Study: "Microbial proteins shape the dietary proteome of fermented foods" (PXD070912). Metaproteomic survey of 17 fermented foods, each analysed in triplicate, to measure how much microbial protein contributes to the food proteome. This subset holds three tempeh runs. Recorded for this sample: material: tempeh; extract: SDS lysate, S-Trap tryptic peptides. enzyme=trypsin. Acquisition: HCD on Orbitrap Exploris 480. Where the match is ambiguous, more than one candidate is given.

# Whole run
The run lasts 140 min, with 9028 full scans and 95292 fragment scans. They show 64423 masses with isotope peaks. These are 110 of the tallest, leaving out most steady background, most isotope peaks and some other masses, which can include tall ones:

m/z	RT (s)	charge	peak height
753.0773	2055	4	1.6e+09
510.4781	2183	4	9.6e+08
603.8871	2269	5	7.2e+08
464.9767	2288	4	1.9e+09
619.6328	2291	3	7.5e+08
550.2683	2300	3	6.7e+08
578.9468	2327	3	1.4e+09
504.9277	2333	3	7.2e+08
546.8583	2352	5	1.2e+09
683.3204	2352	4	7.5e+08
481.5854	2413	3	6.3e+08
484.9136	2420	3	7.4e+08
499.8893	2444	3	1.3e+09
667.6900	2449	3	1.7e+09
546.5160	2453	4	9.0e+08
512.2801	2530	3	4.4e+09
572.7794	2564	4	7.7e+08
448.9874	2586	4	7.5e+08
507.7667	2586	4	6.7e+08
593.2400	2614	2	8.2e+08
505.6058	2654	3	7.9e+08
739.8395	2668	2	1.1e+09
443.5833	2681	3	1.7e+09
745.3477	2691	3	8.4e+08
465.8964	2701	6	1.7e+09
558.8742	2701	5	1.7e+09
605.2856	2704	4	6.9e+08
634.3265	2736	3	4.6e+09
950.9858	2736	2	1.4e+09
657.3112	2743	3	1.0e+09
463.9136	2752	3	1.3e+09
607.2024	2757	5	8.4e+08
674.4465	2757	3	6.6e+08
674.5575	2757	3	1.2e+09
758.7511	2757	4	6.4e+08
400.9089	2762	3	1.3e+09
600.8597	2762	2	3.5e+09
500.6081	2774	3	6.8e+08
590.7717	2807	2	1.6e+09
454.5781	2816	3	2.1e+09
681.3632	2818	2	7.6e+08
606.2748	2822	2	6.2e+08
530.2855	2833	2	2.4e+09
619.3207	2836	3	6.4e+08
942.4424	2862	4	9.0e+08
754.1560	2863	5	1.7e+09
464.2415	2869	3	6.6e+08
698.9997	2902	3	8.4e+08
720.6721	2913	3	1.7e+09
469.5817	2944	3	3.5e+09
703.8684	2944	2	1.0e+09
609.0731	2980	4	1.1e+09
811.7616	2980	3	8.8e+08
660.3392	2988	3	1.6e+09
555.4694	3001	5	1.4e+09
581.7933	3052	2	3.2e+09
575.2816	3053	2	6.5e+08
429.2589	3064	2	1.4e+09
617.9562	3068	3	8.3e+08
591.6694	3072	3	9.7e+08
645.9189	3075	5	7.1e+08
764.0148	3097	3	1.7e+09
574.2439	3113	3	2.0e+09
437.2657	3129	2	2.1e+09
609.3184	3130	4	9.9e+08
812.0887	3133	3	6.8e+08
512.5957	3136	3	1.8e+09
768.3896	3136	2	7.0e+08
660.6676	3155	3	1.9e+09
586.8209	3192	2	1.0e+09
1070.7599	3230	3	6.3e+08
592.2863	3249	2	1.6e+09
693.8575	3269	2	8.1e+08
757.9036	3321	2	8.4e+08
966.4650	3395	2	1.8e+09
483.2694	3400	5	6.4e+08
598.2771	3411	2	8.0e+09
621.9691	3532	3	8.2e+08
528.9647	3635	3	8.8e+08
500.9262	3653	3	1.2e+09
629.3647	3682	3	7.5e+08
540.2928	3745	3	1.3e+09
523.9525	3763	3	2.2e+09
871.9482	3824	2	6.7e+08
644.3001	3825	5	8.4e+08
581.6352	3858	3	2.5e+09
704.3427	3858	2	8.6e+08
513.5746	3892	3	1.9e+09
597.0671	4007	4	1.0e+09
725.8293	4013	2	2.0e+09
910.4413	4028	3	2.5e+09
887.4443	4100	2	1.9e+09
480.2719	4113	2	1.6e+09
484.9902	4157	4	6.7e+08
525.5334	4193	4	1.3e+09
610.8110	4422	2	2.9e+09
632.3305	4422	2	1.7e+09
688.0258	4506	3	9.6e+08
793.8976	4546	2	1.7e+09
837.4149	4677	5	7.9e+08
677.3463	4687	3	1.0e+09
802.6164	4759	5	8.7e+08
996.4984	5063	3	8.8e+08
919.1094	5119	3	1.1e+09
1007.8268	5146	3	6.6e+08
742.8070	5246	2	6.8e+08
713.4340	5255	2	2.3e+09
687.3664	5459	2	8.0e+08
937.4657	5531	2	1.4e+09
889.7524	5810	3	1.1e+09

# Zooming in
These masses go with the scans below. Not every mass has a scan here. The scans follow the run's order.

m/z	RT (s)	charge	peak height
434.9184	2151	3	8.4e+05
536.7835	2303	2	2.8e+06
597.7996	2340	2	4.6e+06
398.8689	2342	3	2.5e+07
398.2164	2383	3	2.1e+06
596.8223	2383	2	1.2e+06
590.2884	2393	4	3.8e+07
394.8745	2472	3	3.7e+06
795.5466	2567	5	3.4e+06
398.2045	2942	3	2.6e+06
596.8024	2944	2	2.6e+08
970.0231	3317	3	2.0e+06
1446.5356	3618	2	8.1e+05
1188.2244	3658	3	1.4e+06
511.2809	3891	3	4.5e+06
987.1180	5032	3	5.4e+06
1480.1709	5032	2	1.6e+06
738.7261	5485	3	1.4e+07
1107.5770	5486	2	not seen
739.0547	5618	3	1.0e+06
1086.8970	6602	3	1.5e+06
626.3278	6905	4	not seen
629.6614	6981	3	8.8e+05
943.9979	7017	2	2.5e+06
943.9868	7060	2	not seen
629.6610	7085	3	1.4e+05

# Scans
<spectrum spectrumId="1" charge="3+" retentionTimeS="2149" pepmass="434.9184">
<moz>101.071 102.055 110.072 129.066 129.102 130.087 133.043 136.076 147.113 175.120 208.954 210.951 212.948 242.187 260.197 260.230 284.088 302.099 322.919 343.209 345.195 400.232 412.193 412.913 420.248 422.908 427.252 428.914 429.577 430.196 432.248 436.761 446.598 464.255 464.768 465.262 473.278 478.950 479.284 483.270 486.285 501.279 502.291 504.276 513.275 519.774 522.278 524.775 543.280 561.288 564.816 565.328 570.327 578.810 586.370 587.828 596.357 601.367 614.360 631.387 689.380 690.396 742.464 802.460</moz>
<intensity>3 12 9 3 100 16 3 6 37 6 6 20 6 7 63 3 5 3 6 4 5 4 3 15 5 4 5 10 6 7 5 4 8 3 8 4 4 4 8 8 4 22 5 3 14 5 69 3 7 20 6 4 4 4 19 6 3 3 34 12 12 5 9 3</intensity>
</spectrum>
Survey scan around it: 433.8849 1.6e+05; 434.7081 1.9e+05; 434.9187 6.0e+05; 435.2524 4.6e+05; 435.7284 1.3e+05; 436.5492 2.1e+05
Assignments:
102.055	immonium E
129.102	y1-H2O
130.087	y1-NH3
147.113	y1
242.187	y2-H2O
260.197	y2
284.088	int(EGD-H2O)
302.099	int(EGD)
343.209	b3
345.195	y6(2+)
400.232	b4
427.252	b8-H2O(2+)
428.914	prec-H2O(3+)
430.196	int(KEGD)
432.248	y4
464.768	b9(2+)
483.270	b5-H2O
501.279	b5
513.275	b10-H2O(2+)
522.278	b10(2+)
543.280	y5-H2O
561.288	y5
564.816	y11-H2O(2+)
578.810	b11(2+)
586.370	a6
596.357	b6-H2O
614.360	b6
689.380	y6
742.464	b7
802.460	y7
Likeliest peptide: RSVGTLKEGDLK
Certainty: 0.99

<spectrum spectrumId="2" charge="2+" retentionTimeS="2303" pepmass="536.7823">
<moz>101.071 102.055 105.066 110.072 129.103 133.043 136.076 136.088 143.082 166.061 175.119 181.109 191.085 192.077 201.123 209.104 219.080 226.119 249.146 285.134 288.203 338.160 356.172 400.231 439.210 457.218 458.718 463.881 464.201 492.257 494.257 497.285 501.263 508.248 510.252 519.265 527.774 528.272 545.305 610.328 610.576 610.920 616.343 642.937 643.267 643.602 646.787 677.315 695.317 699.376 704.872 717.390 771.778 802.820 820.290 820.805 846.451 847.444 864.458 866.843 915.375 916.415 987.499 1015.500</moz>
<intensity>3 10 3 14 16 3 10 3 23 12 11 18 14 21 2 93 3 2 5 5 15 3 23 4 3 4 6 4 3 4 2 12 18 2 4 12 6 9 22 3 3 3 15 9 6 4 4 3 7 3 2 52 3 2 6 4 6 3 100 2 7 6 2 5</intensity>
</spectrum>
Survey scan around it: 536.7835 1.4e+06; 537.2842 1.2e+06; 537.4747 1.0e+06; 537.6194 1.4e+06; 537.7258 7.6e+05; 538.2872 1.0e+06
Assignments:
110.072	immonium H
175.119	y1
181.109	a2
209.104	b2
285.134	int(HF)
338.160	b3-H2O
356.172	b3
439.210	b4-H2O
457.218	b4
492.257	y9-H2O(2+)
501.263	y9(2+)
510.252	b5-H2O
527.774	prec-H2O(2+)
528.272	prec-NH3(2+)
545.305	y5
616.343	y6
699.376	y7-H2O
717.390	y7
846.451	y8-H2O
864.458	y8
Likeliest peptide: AHFTAPSSVR
Certainty: 0.98

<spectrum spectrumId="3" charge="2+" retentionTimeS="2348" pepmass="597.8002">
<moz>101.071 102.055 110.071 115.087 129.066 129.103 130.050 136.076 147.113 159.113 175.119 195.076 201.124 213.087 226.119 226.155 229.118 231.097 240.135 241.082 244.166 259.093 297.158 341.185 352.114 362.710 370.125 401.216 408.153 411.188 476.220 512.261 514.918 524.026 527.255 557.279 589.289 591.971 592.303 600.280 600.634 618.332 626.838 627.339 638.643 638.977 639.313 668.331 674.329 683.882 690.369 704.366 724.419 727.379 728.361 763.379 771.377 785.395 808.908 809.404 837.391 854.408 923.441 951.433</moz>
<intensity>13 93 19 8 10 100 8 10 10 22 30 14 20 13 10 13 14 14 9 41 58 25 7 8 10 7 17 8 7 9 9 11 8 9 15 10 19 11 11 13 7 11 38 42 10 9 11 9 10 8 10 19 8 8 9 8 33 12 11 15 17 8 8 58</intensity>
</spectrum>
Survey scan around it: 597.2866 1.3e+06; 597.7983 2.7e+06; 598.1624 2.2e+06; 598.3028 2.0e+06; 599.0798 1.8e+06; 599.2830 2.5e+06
Assignments:
129.103	y1-H2O
136.076	immonium Y
147.113	y1
226.155	y2-H2O
244.166	y2
341.185	y3-NH3
476.220	b8(2+)
527.255	b5
589.289	prec-NH3(2+)
674.329	b6
837.391	b7
854.408	y7
923.441	a8
951.433	b8
Likeliest peptide: PSRADFYNPK
Certainty: 0.99

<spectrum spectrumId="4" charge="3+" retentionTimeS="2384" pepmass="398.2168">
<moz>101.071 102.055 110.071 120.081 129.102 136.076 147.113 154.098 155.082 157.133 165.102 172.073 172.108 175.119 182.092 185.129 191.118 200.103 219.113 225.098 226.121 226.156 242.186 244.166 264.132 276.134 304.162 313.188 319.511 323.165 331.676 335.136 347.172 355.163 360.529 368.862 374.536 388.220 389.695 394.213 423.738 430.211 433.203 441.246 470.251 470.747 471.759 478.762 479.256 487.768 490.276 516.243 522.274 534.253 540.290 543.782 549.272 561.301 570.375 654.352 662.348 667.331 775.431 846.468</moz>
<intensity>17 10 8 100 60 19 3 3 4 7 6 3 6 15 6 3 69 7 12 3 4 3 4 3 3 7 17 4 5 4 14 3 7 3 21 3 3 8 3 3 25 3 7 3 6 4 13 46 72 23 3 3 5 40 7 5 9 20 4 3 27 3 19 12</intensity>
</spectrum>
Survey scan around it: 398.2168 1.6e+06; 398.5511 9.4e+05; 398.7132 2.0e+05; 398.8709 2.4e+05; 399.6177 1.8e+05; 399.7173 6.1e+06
Assignments:
101.071	immonium Q
102.055	immonium E
120.081	immonium F
157.133	int(AL-CO)
172.108	int(QA-CO)
175.119	y1
185.129	int(AL)
191.118	a2
200.103	int(QA)
219.113	b2
242.186	int(LK)
276.134	int(FQ)
304.162	y2
313.188	int(QAL)
323.165	y5-NH3(2+)
331.676	y5(2+)
347.172	b3
374.536	y9(3+)
388.220	y6(2+)
423.738	y7(2+)
433.203	y3
478.762	y8-H2O(2+)
479.256	y8-NH3(2+)
487.768	y8(2+)
516.243	y4-H2O
534.253	y4
561.301	y9(2+)
662.348	y5
775.431	y6
846.468	y7
Likeliest peptide: AFQALKTEER
Certainty: 0.99

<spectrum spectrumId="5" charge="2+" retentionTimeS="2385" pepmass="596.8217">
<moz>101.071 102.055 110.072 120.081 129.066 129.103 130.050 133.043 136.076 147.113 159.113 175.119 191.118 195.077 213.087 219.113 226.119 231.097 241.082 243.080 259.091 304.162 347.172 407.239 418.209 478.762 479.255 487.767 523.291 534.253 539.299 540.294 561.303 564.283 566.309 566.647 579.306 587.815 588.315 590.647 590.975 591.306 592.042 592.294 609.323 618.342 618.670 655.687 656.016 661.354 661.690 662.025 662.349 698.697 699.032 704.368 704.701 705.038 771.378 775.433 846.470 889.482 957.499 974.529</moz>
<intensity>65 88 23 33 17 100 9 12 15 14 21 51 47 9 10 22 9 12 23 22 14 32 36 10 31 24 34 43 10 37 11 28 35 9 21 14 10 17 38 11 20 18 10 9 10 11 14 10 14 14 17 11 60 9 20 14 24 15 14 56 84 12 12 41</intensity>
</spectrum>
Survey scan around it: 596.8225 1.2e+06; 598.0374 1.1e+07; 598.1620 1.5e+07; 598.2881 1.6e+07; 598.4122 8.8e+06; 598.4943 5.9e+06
Same neutral mass as scan 4, at another charge and at about the same time. Recurring here: scan 4's y1, y2, y4, y5, y6, y7, y8(2+) and y9(2+).
Assignments:
101.071	immonium Q
102.055	immonium E
120.081	immonium F
175.119	y1
191.118	a2
213.087	int(TE-H2O)
219.113	b2
231.097	int(TE)
241.082	int(EE-H2O)
259.091	int(EE)
304.162	y2
347.172	b3
418.209	b4
478.762	y8-H2O(2+)
479.255	y8-NH3(2+)
487.767	y8(2+)
534.253	y4
561.303	y9(2+)
587.815	prec-H2O(2+)
662.349	y5
775.433	y6
846.470	y7
889.482	b8
957.499	y8-NH3
974.529	y8
Likeliest peptide: AFQALKTEER
Certainty: 0.99

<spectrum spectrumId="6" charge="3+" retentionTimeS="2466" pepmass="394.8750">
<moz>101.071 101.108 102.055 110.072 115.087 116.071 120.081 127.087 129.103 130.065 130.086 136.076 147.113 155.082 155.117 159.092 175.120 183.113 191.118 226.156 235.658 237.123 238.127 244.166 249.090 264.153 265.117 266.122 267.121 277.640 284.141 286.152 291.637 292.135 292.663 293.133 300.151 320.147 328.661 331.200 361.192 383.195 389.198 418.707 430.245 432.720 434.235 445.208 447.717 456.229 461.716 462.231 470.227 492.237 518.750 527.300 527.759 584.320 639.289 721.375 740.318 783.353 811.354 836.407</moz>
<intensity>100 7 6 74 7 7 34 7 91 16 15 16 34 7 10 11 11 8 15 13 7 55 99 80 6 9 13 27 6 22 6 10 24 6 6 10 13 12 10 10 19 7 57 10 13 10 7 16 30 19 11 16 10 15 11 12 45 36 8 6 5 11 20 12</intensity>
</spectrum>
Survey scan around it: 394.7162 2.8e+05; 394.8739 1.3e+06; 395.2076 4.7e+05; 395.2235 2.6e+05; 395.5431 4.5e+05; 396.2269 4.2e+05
Assignments:
101.108	a1
110.072	immonium H
120.081	immonium F
127.087	int(GP-CO)
129.103	y1-H2O
130.086	y1-NH3
147.113	y1
155.082	int(GP)
159.092	immonium W
183.113	b2-NH3
226.156	y2-H2O
244.166	y2
264.153	y4(2+)
284.141	int(PW)
291.637	b5-NH3(2+)
292.663	y5(2+)
300.151	b5(2+)
320.147	b6-NH3(2+)
328.661	b6(2+)
361.192	y6(2+)
389.198	prec-NH3(3+)
418.707	y7(2+)
430.245	y3
445.208	b4-NH3
461.716	b8-NH3(2+)
462.231	b4
470.227	b8(2+)
492.237	y8(2+)
518.750	b9(2+)
527.300	y4
527.759	y9(2+)
584.320	y5
639.289	b6-NH3
721.375	y6
836.407	y7
Likeliest peptide: KAFDHGPWPK
Certainty: 0.99

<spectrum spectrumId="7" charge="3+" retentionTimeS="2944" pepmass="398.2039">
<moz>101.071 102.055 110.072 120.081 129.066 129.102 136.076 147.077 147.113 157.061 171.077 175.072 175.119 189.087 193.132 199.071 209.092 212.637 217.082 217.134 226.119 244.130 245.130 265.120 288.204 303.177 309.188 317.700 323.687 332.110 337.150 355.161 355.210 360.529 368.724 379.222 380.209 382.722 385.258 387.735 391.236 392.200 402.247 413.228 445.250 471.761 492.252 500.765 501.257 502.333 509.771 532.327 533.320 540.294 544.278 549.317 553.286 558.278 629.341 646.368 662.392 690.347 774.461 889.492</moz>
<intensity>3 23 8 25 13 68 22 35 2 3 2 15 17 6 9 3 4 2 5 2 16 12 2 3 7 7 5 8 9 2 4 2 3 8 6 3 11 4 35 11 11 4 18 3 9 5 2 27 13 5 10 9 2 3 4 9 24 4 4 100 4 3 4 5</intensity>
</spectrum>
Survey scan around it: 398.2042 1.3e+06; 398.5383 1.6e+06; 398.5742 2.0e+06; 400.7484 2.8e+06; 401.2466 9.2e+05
Assignments:
102.055	immonium E
120.081	immonium F
147.077	a2
157.061	b2-H2O
175.072	b2
175.119	y1
189.087	int(SE-CO)
199.071	int(SE-H2O)
217.082	int(SE)
217.134	int(PF-CO)
244.130	int(DK)
245.130	int(PF)
265.120	b5-H2O(2+)
288.204	y2
323.687	y5(2+)
332.110	int(SED)
379.222	y6-NH3(2+)
387.735	y6(2+)
392.200	prec-H2O(3+)
402.247	y3
445.250	y7(2+)
500.765	y8-H2O(2+)
501.257	y8-NH3(2+)
509.771	y8(2+)
544.278	y9-H2O(2+)
549.317	y4
553.286	y9(2+)
629.341	y5-NH3
646.368	y5
774.461	y6
889.492	y7
Likeliest peptide: SSEDKPFNLR
Certainty: 0.99

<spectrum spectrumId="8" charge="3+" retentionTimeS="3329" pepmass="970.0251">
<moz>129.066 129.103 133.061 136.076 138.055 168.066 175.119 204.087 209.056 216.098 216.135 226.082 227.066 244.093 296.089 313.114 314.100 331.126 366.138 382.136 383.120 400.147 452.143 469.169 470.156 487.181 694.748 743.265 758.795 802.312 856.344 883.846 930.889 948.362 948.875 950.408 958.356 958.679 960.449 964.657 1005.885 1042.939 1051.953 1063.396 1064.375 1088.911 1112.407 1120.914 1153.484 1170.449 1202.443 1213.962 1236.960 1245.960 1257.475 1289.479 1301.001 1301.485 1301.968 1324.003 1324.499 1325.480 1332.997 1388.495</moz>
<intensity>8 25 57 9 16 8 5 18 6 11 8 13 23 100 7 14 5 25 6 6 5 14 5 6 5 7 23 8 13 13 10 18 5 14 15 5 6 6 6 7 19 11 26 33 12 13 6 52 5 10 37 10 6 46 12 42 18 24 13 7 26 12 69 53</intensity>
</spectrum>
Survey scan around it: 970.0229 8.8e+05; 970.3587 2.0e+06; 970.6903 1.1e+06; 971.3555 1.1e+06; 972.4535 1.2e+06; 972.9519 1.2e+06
Assignments:
136.076	immonium Y
175.119	y1
216.098	a2
216.135	int(SK)
226.082	b2-H2O
227.066	b2-NH3
244.093	b2
313.114	b3-H2O
314.100	b3-NH3
331.126	b3
400.147	b4-H2O
487.181	b5-H2O
694.748	y10(2+)
743.265	y5
758.795	y11(2+)
802.312	y12(2+)
856.344	y6
883.846	y13(2+)
948.362	y14(2+)
1005.885	y15(2+)
1063.396	y16(2+)
1088.911	y17-CH4SO(2+)
1112.407	y17-NH3(2+)
1120.914	y17(2+)
1170.449	y18-CH4SO(2+)
1202.443	y18(2+)
1213.962	y19-CH4SO(2+)
1236.960	y19-H2O(2+)
1245.960	y19(2+)
1257.475	y20-CH4SO(2+)
1289.479	y20(2+)
1324.003	y21-H2O(2+)
1324.499	y10-CH4SO
1332.997	y21(2+)
1388.495	y10
Likeliest peptide: DQSSSYDDDEYSKPC[+57.0215]C[+57.0215]DLC[+57.0215]M[+15.9949]C[+57.0215]TR
Certainty: 0.99

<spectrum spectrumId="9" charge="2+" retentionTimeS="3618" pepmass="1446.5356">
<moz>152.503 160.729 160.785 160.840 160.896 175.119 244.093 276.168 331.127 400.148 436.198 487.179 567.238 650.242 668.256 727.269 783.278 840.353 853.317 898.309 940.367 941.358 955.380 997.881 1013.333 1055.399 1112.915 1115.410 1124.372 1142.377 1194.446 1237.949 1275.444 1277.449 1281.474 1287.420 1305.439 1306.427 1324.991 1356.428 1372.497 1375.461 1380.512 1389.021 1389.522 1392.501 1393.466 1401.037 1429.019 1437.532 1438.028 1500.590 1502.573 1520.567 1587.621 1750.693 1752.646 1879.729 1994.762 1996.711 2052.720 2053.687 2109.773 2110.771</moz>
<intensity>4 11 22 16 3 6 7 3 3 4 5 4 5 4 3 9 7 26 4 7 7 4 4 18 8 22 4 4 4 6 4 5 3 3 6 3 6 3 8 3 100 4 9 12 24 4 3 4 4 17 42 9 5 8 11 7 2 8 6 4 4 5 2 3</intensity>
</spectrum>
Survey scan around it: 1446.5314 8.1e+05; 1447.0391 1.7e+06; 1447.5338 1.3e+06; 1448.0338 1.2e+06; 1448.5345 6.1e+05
Compared with scan 8, the neutral mass is about 16.00 Da lighter. Recurring here: that scan's b2, b3 and y1. Shifted by that mass, divided by the ion's charge: scan 8's y5 to 727.269, y6 to 840.353, y10 to 1372.497, y14(2+) to 940.367, y15(2+) to 997.881.
Assignments:
175.119	y1
244.093	b2
276.168	y2
331.127	b3
400.148	b4-H2O
436.198	y3
487.179	b5-H2O
567.238	y4
650.242	b6-H2O
668.256	b6
727.269	y5
783.278	b7
840.353	y6
898.309	b8
940.367	y14(2+)
955.380	y7
997.881	y15(2+)
1013.333	b9
1055.399	y16(2+)
1112.915	y17(2+)
1115.410	y8
1124.372	b10-H2O
1142.377	b10
1194.446	y18(2+)
1237.949	y19(2+)
1275.444	y9
1277.449	a11
1281.474	y20(2+)
1287.420	b11-H2O
1305.439	b11
1324.991	y21(2+)
1372.497	y10
1380.512	y22-NH3(2+)
1389.021	y22(2+)
1389.522	y22(2+) 13C
1437.532	prec-H2O(2+)
1438.028	prec-NH3(2+)
1500.590	y11
1520.567	b13
1587.621	y12
1750.693	y13
1879.729	y14
1994.762	y15
2052.720	b17
2109.773	y16
2110.771	y16 13C
Likeliest peptide: DQSSSYDDDEYSKPC[+57.0215]C[+57.0215]DLC[+57.0215]MC[+57.0215]TR
Certainty: 0.99

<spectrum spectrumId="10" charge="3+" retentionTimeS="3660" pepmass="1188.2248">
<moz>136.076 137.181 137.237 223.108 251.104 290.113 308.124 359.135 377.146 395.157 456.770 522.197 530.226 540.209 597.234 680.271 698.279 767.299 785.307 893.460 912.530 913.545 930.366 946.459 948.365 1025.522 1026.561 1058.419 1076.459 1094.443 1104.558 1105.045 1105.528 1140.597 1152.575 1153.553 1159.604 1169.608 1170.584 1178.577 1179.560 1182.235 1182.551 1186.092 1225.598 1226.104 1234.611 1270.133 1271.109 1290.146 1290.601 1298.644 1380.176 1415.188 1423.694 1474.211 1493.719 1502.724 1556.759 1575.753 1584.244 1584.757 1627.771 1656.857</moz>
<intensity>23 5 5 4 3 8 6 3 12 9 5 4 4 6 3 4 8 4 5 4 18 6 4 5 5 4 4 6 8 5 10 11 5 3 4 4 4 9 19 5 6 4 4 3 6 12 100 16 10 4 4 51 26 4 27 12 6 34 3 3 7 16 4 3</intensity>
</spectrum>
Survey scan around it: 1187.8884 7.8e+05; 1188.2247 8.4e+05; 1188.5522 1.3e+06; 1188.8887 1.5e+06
Assignments:
136.076	immonium Y
223.108	int(SY-CO)
251.104	int(SY)
290.113	b3-H2O
308.124	b3
377.146	b4-H2O
395.157	b4
456.770	y8(2+)
540.209	b5-H2O
597.234	b6-H2O
698.279	b7-H2O
785.307	b8-H2O
893.460	y16(2+)
912.530	y8
948.365	b9-H2O
1025.522	y18(2+)
1026.561	y9
1094.443	b11
1104.558	y20(2+)
1140.597	y10
1186.092	y21(2+)
1225.598	y22-H2O(2+)
1226.104	y22-NH3(2+)
1234.611	y22(2+)
1270.133	y23(2+)
1290.146	y24-NH3(2+)
1298.644	y24(2+)
1380.176	y25(2+)
1415.188	y26-NH3(2+)
1423.694	y26(2+)
1474.211	y27(2+)
1493.719	y28-H2O(2+)
1502.724	y28(2+)
1575.753	y29-NH3(2+)
1584.244	y29(2+)
1584.757	y29(2+) 13C
1627.771	y30(2+)
1656.857	y15
Likeliest peptide: GSYSYGTSYGAPYGTTYETNTSINNPPSRQTVK at M+1
Certainty: 0.99

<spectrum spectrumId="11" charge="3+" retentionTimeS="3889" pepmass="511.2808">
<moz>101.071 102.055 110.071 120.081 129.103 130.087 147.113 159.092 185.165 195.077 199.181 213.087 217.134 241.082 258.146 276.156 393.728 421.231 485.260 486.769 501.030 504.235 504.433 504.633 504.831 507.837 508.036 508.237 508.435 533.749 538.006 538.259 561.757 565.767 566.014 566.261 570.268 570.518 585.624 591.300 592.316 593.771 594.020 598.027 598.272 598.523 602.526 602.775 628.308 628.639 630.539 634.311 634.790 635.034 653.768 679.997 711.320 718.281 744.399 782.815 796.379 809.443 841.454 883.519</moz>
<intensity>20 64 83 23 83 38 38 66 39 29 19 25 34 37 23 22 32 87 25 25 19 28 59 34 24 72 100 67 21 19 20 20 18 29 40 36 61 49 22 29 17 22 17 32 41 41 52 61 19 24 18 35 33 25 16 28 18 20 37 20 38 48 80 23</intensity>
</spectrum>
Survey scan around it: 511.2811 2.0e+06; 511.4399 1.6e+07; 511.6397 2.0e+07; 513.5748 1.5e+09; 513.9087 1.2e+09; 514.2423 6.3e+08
Assignments:
101.071	immonium Q
102.055	immonium E
120.081	immonium F
217.134	a2
421.231	y7(2+)
592.316	b5
744.399	y6
841.454	y7
Likeliest peptide: PFSFLVPPKESQR
Certainty: 0.40

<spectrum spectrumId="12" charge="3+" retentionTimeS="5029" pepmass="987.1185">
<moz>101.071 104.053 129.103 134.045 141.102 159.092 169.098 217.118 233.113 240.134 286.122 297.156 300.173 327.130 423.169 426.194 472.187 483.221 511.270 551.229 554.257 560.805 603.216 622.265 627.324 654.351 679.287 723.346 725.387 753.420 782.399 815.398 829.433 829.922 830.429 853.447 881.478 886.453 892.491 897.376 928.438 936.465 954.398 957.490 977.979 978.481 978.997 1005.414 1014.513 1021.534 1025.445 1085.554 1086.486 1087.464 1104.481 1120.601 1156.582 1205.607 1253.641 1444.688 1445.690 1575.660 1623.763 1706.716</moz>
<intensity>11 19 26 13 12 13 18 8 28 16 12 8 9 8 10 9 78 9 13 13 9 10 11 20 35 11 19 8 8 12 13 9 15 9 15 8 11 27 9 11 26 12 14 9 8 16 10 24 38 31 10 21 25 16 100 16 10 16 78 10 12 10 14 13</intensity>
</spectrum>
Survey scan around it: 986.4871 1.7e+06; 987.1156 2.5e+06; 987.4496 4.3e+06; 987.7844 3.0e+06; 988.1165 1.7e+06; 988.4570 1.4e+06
Assignments:
101.071	immonium Q
104.053	immonium M
134.045	y1
141.102	int(PA-CO)
169.098	int(PA)
233.113	y2
240.134	int(PAA)
286.122	int(PMG)
297.156	int(AAGP)
327.130	int(PGGD)
423.169	b3
472.187	int(PMGAD)
551.229	b5
622.265	b6
627.324	y13(2+)
679.287	b7
829.433	y7
830.429	y7 13C
886.453	y8
928.438	y19(2+)
957.490	y9
1005.414	b11
1014.513	y10
1085.554	y11
1087.464	b12-NH3
1104.481	b12
1156.582	y12
1253.641	y13
1575.660	b17
1706.716	b18
Likeliest peptide: MYQGAAGPGGDVPMGADMPAAGAGPKIEEVD
Certainty: 0.99

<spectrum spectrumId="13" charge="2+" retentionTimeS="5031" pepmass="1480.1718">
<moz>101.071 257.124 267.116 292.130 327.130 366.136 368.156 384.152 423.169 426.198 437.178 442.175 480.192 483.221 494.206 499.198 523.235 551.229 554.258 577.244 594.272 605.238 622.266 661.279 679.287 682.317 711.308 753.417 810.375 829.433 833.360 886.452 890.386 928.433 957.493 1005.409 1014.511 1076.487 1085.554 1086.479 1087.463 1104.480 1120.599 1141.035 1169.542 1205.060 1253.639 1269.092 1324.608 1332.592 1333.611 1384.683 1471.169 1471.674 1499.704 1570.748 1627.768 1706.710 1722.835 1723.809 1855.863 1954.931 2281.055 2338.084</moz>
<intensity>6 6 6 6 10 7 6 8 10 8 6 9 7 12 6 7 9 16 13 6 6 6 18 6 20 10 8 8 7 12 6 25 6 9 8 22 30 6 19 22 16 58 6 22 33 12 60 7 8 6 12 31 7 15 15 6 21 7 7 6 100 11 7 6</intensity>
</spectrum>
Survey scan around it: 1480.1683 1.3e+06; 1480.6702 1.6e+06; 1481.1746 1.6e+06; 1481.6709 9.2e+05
The same neutral mass as scan 12, in a different charge state and at about the same time. The peaks in common include that scan's b18, y7, y8, y9, y10, y11, y13 and y19(2+).
Assignments:
101.071	immonium Q
257.124	int(QGA)
267.116	a2
292.130	int(YQ)
327.130	int(PGGD)
423.169	b3
426.198	int(PGGDV)
480.192	b4
523.235	a5
551.229	b5
594.272	a6
605.238	b6-NH3
622.266	b6
661.279	b7-H2O
679.287	b7
829.433	y7
833.360	b9
886.452	y8
890.386	b10
928.433	y19(2+)
957.493	y9
1005.409	b11
1014.511	y10
1076.487	a12
1085.554	y11
1086.479	b12-H2O
1087.463	b12-NH3
1104.480	b12
1141.035	y24(2+)
1169.542	y25(2+)
1205.060	y26(2+)
1253.639	y13
1269.092	y28(2+)
1324.608	y29-NH3(2+)
1384.683	y14
1471.169	prec-H2O(2+)
1471.674	prec-NH3(2+)
1499.704	y15
1570.748	y16
1627.768	y17
1706.710	b18
1855.863	y19
1954.931	y20
2281.055	y24
2338.084	y25
Likeliest peptide: MYQGAAGPGGDVPMGADMPAAGAGPKIEEVD
Certainty: 0.99

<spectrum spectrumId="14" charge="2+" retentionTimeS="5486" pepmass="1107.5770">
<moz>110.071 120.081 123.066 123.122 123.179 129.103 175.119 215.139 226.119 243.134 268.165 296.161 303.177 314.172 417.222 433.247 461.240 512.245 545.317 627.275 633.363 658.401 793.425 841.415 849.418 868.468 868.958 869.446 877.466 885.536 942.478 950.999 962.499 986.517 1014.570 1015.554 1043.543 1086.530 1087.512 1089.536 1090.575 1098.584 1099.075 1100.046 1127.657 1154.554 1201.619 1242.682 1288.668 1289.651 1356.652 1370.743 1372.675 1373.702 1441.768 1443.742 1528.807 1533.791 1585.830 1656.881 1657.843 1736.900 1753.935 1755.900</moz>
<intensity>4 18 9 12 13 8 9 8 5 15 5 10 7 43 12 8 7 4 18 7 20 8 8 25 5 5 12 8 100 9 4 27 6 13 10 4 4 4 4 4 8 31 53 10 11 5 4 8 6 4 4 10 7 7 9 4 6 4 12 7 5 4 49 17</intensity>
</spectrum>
Assignments:
120.081	immonium F
175.119	y1
215.139	a2
226.119	int(PAG)
243.134	b2
296.161	b3-H2O
303.177	y2
314.172	b3
417.222	y3
433.247	a4
461.240	b4
512.245	int(PAGSAQ)
545.317	y4
658.401	y5
793.425	y14(2+)
868.468	y16-H2O(2+)
868.958	y16-NH3(2+)
877.466	y16(2+)
885.536	y7
942.478	y17-NH3(2+)
950.999	y17(2+)
986.517	y18(2+)
1014.570	y8
1087.512	b11
1098.584	prec-H2O(2+)
1099.075	prec-NH3(2+)
1127.657	y9
1242.682	y10
1370.743	y11
1441.768	y12
1528.807	y13
1585.830	y14
1656.881	y15
1736.900	y16-NH3
1753.935	y16
Likeliest peptide: ELAFPAGSAQDIENLIKNQR
Certainty: 0.99

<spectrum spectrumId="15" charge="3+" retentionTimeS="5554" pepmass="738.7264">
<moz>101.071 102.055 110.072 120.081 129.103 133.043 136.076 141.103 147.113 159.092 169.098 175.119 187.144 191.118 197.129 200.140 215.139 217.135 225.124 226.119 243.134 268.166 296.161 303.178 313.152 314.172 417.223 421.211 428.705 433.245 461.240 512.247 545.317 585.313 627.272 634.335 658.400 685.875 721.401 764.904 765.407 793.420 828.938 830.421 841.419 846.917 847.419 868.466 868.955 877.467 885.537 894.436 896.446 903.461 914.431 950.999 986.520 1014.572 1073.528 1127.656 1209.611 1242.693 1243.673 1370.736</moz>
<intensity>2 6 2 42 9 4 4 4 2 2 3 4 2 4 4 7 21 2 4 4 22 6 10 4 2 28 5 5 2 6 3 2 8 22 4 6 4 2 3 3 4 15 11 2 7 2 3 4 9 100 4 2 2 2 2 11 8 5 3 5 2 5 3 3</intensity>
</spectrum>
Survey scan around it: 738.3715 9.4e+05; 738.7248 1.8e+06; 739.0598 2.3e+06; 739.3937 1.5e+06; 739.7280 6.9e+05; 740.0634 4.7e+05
The same neutral mass as scan 14, in a different charge state. Recurring here: that scan's y8, y9, y10, y11, y14(2+), y16(2+), y17(2+) and y18(2+).
Assignments:
101.071	immonium Q
102.055	a1
120.081	immonium F
141.103	int(PA-CO)
169.098	int(PA)
175.119	y1
215.139	a2
225.124	b2-H2O
226.119	int(PAG)
243.134	b2
296.161	b3-H2O
303.178	y2
313.152	int(PAGS)
314.172	b3
417.223	y3
433.245	a4
461.240	b4
512.247	int(PAGSAQ)
545.317	y4
634.335	y17(3+)
658.400	y5
685.875	y11(2+)
764.904	y13(2+)
765.407	y13(2+) 13C
793.420	y14(2+)
828.938	y15(2+)
868.466	y16-H2O(2+)
868.955	y16-NH3(2+)
877.467	y16(2+)
885.537	y7
950.999	y17(2+)
986.520	y18(2+)
1014.572	y8
1127.656	y9
1242.693	y10
1370.736	y11
Likeliest peptide: ELAFPAGSAQDIENLIKNQR
Certainty: 0.99

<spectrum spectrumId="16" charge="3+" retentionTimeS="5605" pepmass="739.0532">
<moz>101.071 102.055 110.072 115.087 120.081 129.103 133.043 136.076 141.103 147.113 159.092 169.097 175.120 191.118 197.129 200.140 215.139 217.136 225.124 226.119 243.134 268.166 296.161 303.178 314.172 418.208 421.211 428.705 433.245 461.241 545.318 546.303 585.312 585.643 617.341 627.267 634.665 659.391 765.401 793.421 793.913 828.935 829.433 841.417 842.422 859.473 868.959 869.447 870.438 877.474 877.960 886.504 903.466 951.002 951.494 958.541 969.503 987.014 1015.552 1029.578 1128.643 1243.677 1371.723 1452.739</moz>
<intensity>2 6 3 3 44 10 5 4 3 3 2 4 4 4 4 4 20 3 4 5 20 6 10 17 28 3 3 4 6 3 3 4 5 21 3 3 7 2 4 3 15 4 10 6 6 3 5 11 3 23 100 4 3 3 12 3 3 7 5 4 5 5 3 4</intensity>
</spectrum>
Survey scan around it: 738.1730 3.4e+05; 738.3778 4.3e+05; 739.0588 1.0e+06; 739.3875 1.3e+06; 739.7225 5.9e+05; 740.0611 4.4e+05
Compared with scan 15, the neutral mass is about 0.98 Da heavier. Recurring here: scan 15's b2, b3, b4, y1 and y2. Shifted by that mass: that scan's y3 to 418.208, y4 to 546.303, y5 to 659.391, y7 to 886.504, y8 to 1015.552.
Assignments:
101.071	immonium Q
102.055	a1
120.081	immonium F
141.103	int(PA-CO)
169.097	int(PA)
175.120	y1
215.139	a2
225.124	b2-H2O
226.119	int(PAG)
243.134	b2
296.161	b3-H2O
303.178	y2
314.172	b3
418.208	y3
433.245	a4
461.241	b4
546.303	y4
634.665	y17(3+)
659.391	y5
765.401	y13(2+)
793.913	y14(2+)
829.433	y15(2+)
868.959	y16-H2O(2+)
869.447	y16-NH3(2+)
877.960	y16(2+)
886.504	y7
951.494	y17(2+)
987.014	y18(2+)
1015.552	y8
1128.643	y9
1243.677	y10
1371.723	y11
Likeliest peptide: ELAFPAGSAQDIENLIKN[+0.9840]QR
Certainty: 0.98

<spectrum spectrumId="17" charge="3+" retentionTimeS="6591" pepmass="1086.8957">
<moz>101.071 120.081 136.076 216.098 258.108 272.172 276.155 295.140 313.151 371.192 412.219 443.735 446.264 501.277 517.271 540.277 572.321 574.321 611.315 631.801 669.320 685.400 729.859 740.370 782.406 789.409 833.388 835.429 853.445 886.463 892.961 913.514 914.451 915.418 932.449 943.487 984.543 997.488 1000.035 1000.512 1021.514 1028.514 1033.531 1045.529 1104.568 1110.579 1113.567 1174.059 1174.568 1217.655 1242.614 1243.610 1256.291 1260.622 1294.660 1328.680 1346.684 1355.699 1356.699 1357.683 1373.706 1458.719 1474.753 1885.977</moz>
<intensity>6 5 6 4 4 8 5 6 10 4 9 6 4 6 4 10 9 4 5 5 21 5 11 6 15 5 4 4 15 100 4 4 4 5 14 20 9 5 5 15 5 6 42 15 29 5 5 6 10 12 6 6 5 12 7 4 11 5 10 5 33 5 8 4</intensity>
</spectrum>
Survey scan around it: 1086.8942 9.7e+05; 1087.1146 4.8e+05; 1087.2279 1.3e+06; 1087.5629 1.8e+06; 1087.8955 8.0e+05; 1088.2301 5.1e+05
Assignments:
101.071	immonium Q
120.081	immonium F
216.098	int(SQ)
258.108	int(QE)
276.155	y2
295.140	int(PSQ-H2O)
313.151	int(PSQ)
371.192	int(QEL)
412.219	int(PSQV)
443.735	y9(2+)
446.264	y4
517.271	y10(2+)
540.277	int(PSQVQ)
574.321	y5
669.320	int(PSQVQE)
789.409	y8
886.463	y9
915.418	b9-NH3
932.449	b9
943.487	y18(2+)
1000.035	y19(2+)
1028.514	b10-NH3
1033.531	y10
1045.529	b10
1104.568	y11
1217.655	y12
1242.614	b12-H2O
1243.610	b12-H2O 13C
1260.622	b12
1328.680	y13-H2O
1346.684	y13
1355.699	b13-H2O
1373.706	b13
1474.753	y14
1885.977	y18
Likeliest peptide: FLAGSQDNVISQIPSQVQELAFPGSAQAVEK
Certainty: 0.99

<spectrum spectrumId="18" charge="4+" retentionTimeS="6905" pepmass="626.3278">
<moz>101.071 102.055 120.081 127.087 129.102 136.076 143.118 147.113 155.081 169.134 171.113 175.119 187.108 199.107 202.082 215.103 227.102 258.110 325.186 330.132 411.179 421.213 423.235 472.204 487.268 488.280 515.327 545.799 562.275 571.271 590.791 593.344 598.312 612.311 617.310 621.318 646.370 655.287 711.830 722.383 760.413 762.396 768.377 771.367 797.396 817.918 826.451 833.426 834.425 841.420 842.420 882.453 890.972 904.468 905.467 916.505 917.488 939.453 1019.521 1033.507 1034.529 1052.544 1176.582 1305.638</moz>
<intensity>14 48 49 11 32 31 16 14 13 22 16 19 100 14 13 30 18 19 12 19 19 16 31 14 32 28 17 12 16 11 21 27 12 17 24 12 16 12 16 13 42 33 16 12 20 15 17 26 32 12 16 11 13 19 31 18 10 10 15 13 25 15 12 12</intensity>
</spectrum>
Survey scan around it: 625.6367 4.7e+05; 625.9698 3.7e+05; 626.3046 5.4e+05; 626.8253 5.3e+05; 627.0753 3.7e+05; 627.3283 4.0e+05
Assignments:
101.071	immonium Q
102.055	immonium E
120.081	immonium F
136.076	immonium Y
143.118	a2
171.113	b2
175.119	y1
423.235	y3
472.204	y8-NH3(2+)
593.344	y5
722.383	y6
817.918	y14(2+)
939.453	y16-NH3(2+)
Likeliest peptide: LGPVQLPYTLLYPSSEEGLTFR with a sodium ion in place of a proton (+21.982 Da); the site is not settled
Certainty: 0.40

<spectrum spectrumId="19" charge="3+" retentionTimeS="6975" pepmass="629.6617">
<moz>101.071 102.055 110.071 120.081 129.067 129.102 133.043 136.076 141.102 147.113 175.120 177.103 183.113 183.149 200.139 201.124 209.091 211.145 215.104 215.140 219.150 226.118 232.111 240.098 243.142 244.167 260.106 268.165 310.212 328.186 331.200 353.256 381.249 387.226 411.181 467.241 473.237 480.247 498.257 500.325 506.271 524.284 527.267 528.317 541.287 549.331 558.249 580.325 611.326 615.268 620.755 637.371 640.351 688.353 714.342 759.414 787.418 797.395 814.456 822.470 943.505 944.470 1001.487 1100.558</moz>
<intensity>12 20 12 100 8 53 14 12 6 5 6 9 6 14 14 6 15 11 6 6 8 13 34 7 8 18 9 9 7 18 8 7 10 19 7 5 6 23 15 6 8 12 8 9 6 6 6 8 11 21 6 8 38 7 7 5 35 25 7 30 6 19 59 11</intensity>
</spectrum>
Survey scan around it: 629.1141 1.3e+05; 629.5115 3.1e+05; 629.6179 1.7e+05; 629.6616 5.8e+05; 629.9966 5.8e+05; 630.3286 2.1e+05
Assignments:
110.071	immonium H
120.081	immonium F
133.043	a1
183.149	int(PI-CO)
211.145	int(PI)
232.111	a2
260.106	b2
268.165	int(PIG)
310.212	int(VPI)
381.249	int(PIGL)
387.226	y4
411.181	int(C[+57.0215]IH)
506.271	y5-H2O
524.284	y5
527.267	b5
528.317	int(PIGLF)
558.249	int(FC[+57.0215]IH)
637.371	y6
640.351	b6
787.418	b7
797.395	y7
943.505	b9
944.470	y8
1001.487	y9
1100.558	y10
Likeliest peptide: C[+57.0215]VPIGLFVGFC[+57.0215]IHPTGL
Certainty: 0.99

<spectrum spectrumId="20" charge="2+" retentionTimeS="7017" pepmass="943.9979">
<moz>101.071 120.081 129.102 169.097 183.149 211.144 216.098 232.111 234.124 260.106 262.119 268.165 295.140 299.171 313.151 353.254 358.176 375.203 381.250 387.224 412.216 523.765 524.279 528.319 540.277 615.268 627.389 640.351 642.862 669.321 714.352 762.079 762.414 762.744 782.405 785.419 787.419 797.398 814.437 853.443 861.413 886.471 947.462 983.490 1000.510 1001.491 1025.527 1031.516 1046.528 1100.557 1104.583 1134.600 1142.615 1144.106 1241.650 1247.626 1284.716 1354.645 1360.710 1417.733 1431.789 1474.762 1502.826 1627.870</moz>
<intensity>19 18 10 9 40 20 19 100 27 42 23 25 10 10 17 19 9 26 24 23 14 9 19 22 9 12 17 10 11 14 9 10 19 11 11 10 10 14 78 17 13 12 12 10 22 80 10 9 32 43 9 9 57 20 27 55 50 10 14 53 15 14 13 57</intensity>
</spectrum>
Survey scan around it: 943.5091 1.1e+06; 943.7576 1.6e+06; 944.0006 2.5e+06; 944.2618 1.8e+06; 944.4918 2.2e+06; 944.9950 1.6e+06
Same neutral mass as scan 19, in a different charge state. Recurring here: that scan's b2, b6, b7, y4, y5, y7, y9 and y10.
Assignments:
120.081	immonium F
183.149	int(PI-CO)
211.144	int(PI)
232.111	a2
260.106	b2
268.165	int(PIG)
381.250	int(PIGL)
387.224	y4
524.279	y5
528.319	int(PIGLF)
627.389	int(PIGLFV)
640.351	b6
787.419	b7
797.398	y7
814.437	y15(2+)
1001.491	y9
1100.557	y10
1247.626	y11
1360.710	y12
1417.733	y13
1627.870	y15
Likeliest peptide: C[+57.0215]VPIGLFVGFC[+57.0215]IHPTGL
Certainty: 0.90

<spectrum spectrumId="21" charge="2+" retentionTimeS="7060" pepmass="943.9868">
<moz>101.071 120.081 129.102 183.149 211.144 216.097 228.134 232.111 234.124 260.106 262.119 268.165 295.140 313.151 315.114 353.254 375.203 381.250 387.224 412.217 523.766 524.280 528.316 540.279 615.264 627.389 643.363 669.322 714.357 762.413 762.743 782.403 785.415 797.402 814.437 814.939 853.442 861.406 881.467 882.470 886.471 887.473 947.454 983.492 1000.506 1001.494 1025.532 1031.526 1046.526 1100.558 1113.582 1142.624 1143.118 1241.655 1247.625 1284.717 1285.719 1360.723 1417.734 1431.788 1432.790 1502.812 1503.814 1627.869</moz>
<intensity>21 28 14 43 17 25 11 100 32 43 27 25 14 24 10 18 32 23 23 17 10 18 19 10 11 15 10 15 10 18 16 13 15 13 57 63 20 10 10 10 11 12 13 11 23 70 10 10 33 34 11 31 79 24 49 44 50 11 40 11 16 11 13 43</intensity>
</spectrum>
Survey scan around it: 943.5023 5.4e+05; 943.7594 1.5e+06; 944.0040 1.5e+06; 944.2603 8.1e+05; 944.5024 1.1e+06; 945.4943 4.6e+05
Same neutral mass as scan 19, in a different charge state. The peaks in common include that scan's b2, y4, y5, y7, y9 and y10.
Assignments:
120.081	immonium F
232.111	a2
260.106	b2
268.165	int(PIG)
381.250	int(PIGL)
387.224	y4
524.280	y5
528.316	int(PIGLF)
627.389	int(PIGLFV)
797.402	y7
814.437	y15(2+)
814.939	y15(2+) 13C
1001.494	y9
1100.558	y10
1247.625	y11
1360.723	y12
1417.734	y13
1627.869	y15
Likeliest peptide: C[+57.0215]VPIGLFVGFC[+57.0215]IHPTGL
Certainty: 0.98

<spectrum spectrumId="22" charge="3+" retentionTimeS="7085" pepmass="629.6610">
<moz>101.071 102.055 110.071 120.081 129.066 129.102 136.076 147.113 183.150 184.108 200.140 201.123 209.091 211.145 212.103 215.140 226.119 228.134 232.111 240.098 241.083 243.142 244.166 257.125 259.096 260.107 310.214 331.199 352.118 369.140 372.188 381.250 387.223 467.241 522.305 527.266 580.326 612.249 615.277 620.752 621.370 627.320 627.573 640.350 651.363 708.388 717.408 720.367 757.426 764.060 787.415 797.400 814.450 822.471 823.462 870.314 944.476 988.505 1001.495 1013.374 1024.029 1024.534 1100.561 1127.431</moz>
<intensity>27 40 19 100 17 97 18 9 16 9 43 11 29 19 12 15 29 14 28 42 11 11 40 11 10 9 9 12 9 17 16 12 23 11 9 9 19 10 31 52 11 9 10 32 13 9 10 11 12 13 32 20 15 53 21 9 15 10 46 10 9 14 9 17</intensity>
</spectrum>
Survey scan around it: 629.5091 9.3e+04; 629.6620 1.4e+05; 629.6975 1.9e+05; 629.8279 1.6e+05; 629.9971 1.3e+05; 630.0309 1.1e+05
Same precursor as scan 19, but 2 min later. The peaks in common include that scan's b5, b6, b7, y4, y7, y8, y9 and y10.
Assignments:
110.071	immonium H
120.081	immonium F
232.111	a2
260.107	b2
310.214	int(VPI)
381.250	int(PIGL)
387.223	y4
527.266	b5
640.350	b6
787.415	b7
797.400	y7
814.450	y15(2+)
944.476	y8
1001.495	y9
1100.561	y10
Likeliest peptide: C[+57.0215]VPIGLFVGFC[+57.0215]IHPTGL
Certainty: 0.99

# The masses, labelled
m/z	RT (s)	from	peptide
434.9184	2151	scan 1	RSVGTLKEGDLK
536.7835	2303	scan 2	AHFTAPSSVR
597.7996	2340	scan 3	PSRADFYNPK
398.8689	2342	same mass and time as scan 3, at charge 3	PSRADFYNPK
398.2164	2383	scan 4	AFQALKTEER
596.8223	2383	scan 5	AFQALKTEER
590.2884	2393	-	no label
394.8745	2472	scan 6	KAFDHGPWPK
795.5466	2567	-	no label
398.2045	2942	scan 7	SSEDKPFNLR
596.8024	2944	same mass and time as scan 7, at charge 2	SSEDKPFNLR
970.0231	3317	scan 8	DQSSSYDDDEYSKPC[+57.0215]C[+57.0215]DLC[+57.0215]M[+15.9949]C[+57.0215]TR
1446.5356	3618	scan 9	DQSSSYDDDEYSKPC[+57.0215]C[+57.0215]DLC[+57.0215]MC[+57.0215]TR
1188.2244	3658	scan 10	GSYSYGTSYGAPYGTTYETNTSINNPPSRQTVK at M+1
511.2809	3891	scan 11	PFSFLVPPKESQR (only a guess)
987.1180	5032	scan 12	MYQGAAGPGGDVPMGADMPAAGAGPKIEEVD
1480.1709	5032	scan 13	MYQGAAGPGGDVPMGADMPAAGAGPKIEEVD
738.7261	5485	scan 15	ELAFPAGSAQDIENLIKNQR
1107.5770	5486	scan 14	ELAFPAGSAQDIENLIKNQR
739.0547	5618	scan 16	ELAFPAGSAQDIENLIKN[+0.9840]QR
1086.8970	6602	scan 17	FLAGSQDNVISQIPSQVQELAFPGSAQAVEK
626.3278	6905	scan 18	LGPVQLPYTLLYPSSEEGLTFR and a sodium ion in place of a proton (+21.982 Da), position not fixed by the fragments (only a guess)
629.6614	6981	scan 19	C[+57.0215]VPIGLFVGFC[+57.0215]IHPTGL
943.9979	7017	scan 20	C[+57.0215]VPIGLFVGFC[+57.0215]IHPTGL
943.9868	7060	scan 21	C[+57.0215]VPIGLFVGFC[+57.0215]IHPTGL
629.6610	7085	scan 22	C[+57.0215]VPIGLFVGFC[+57.0215]IHPTGL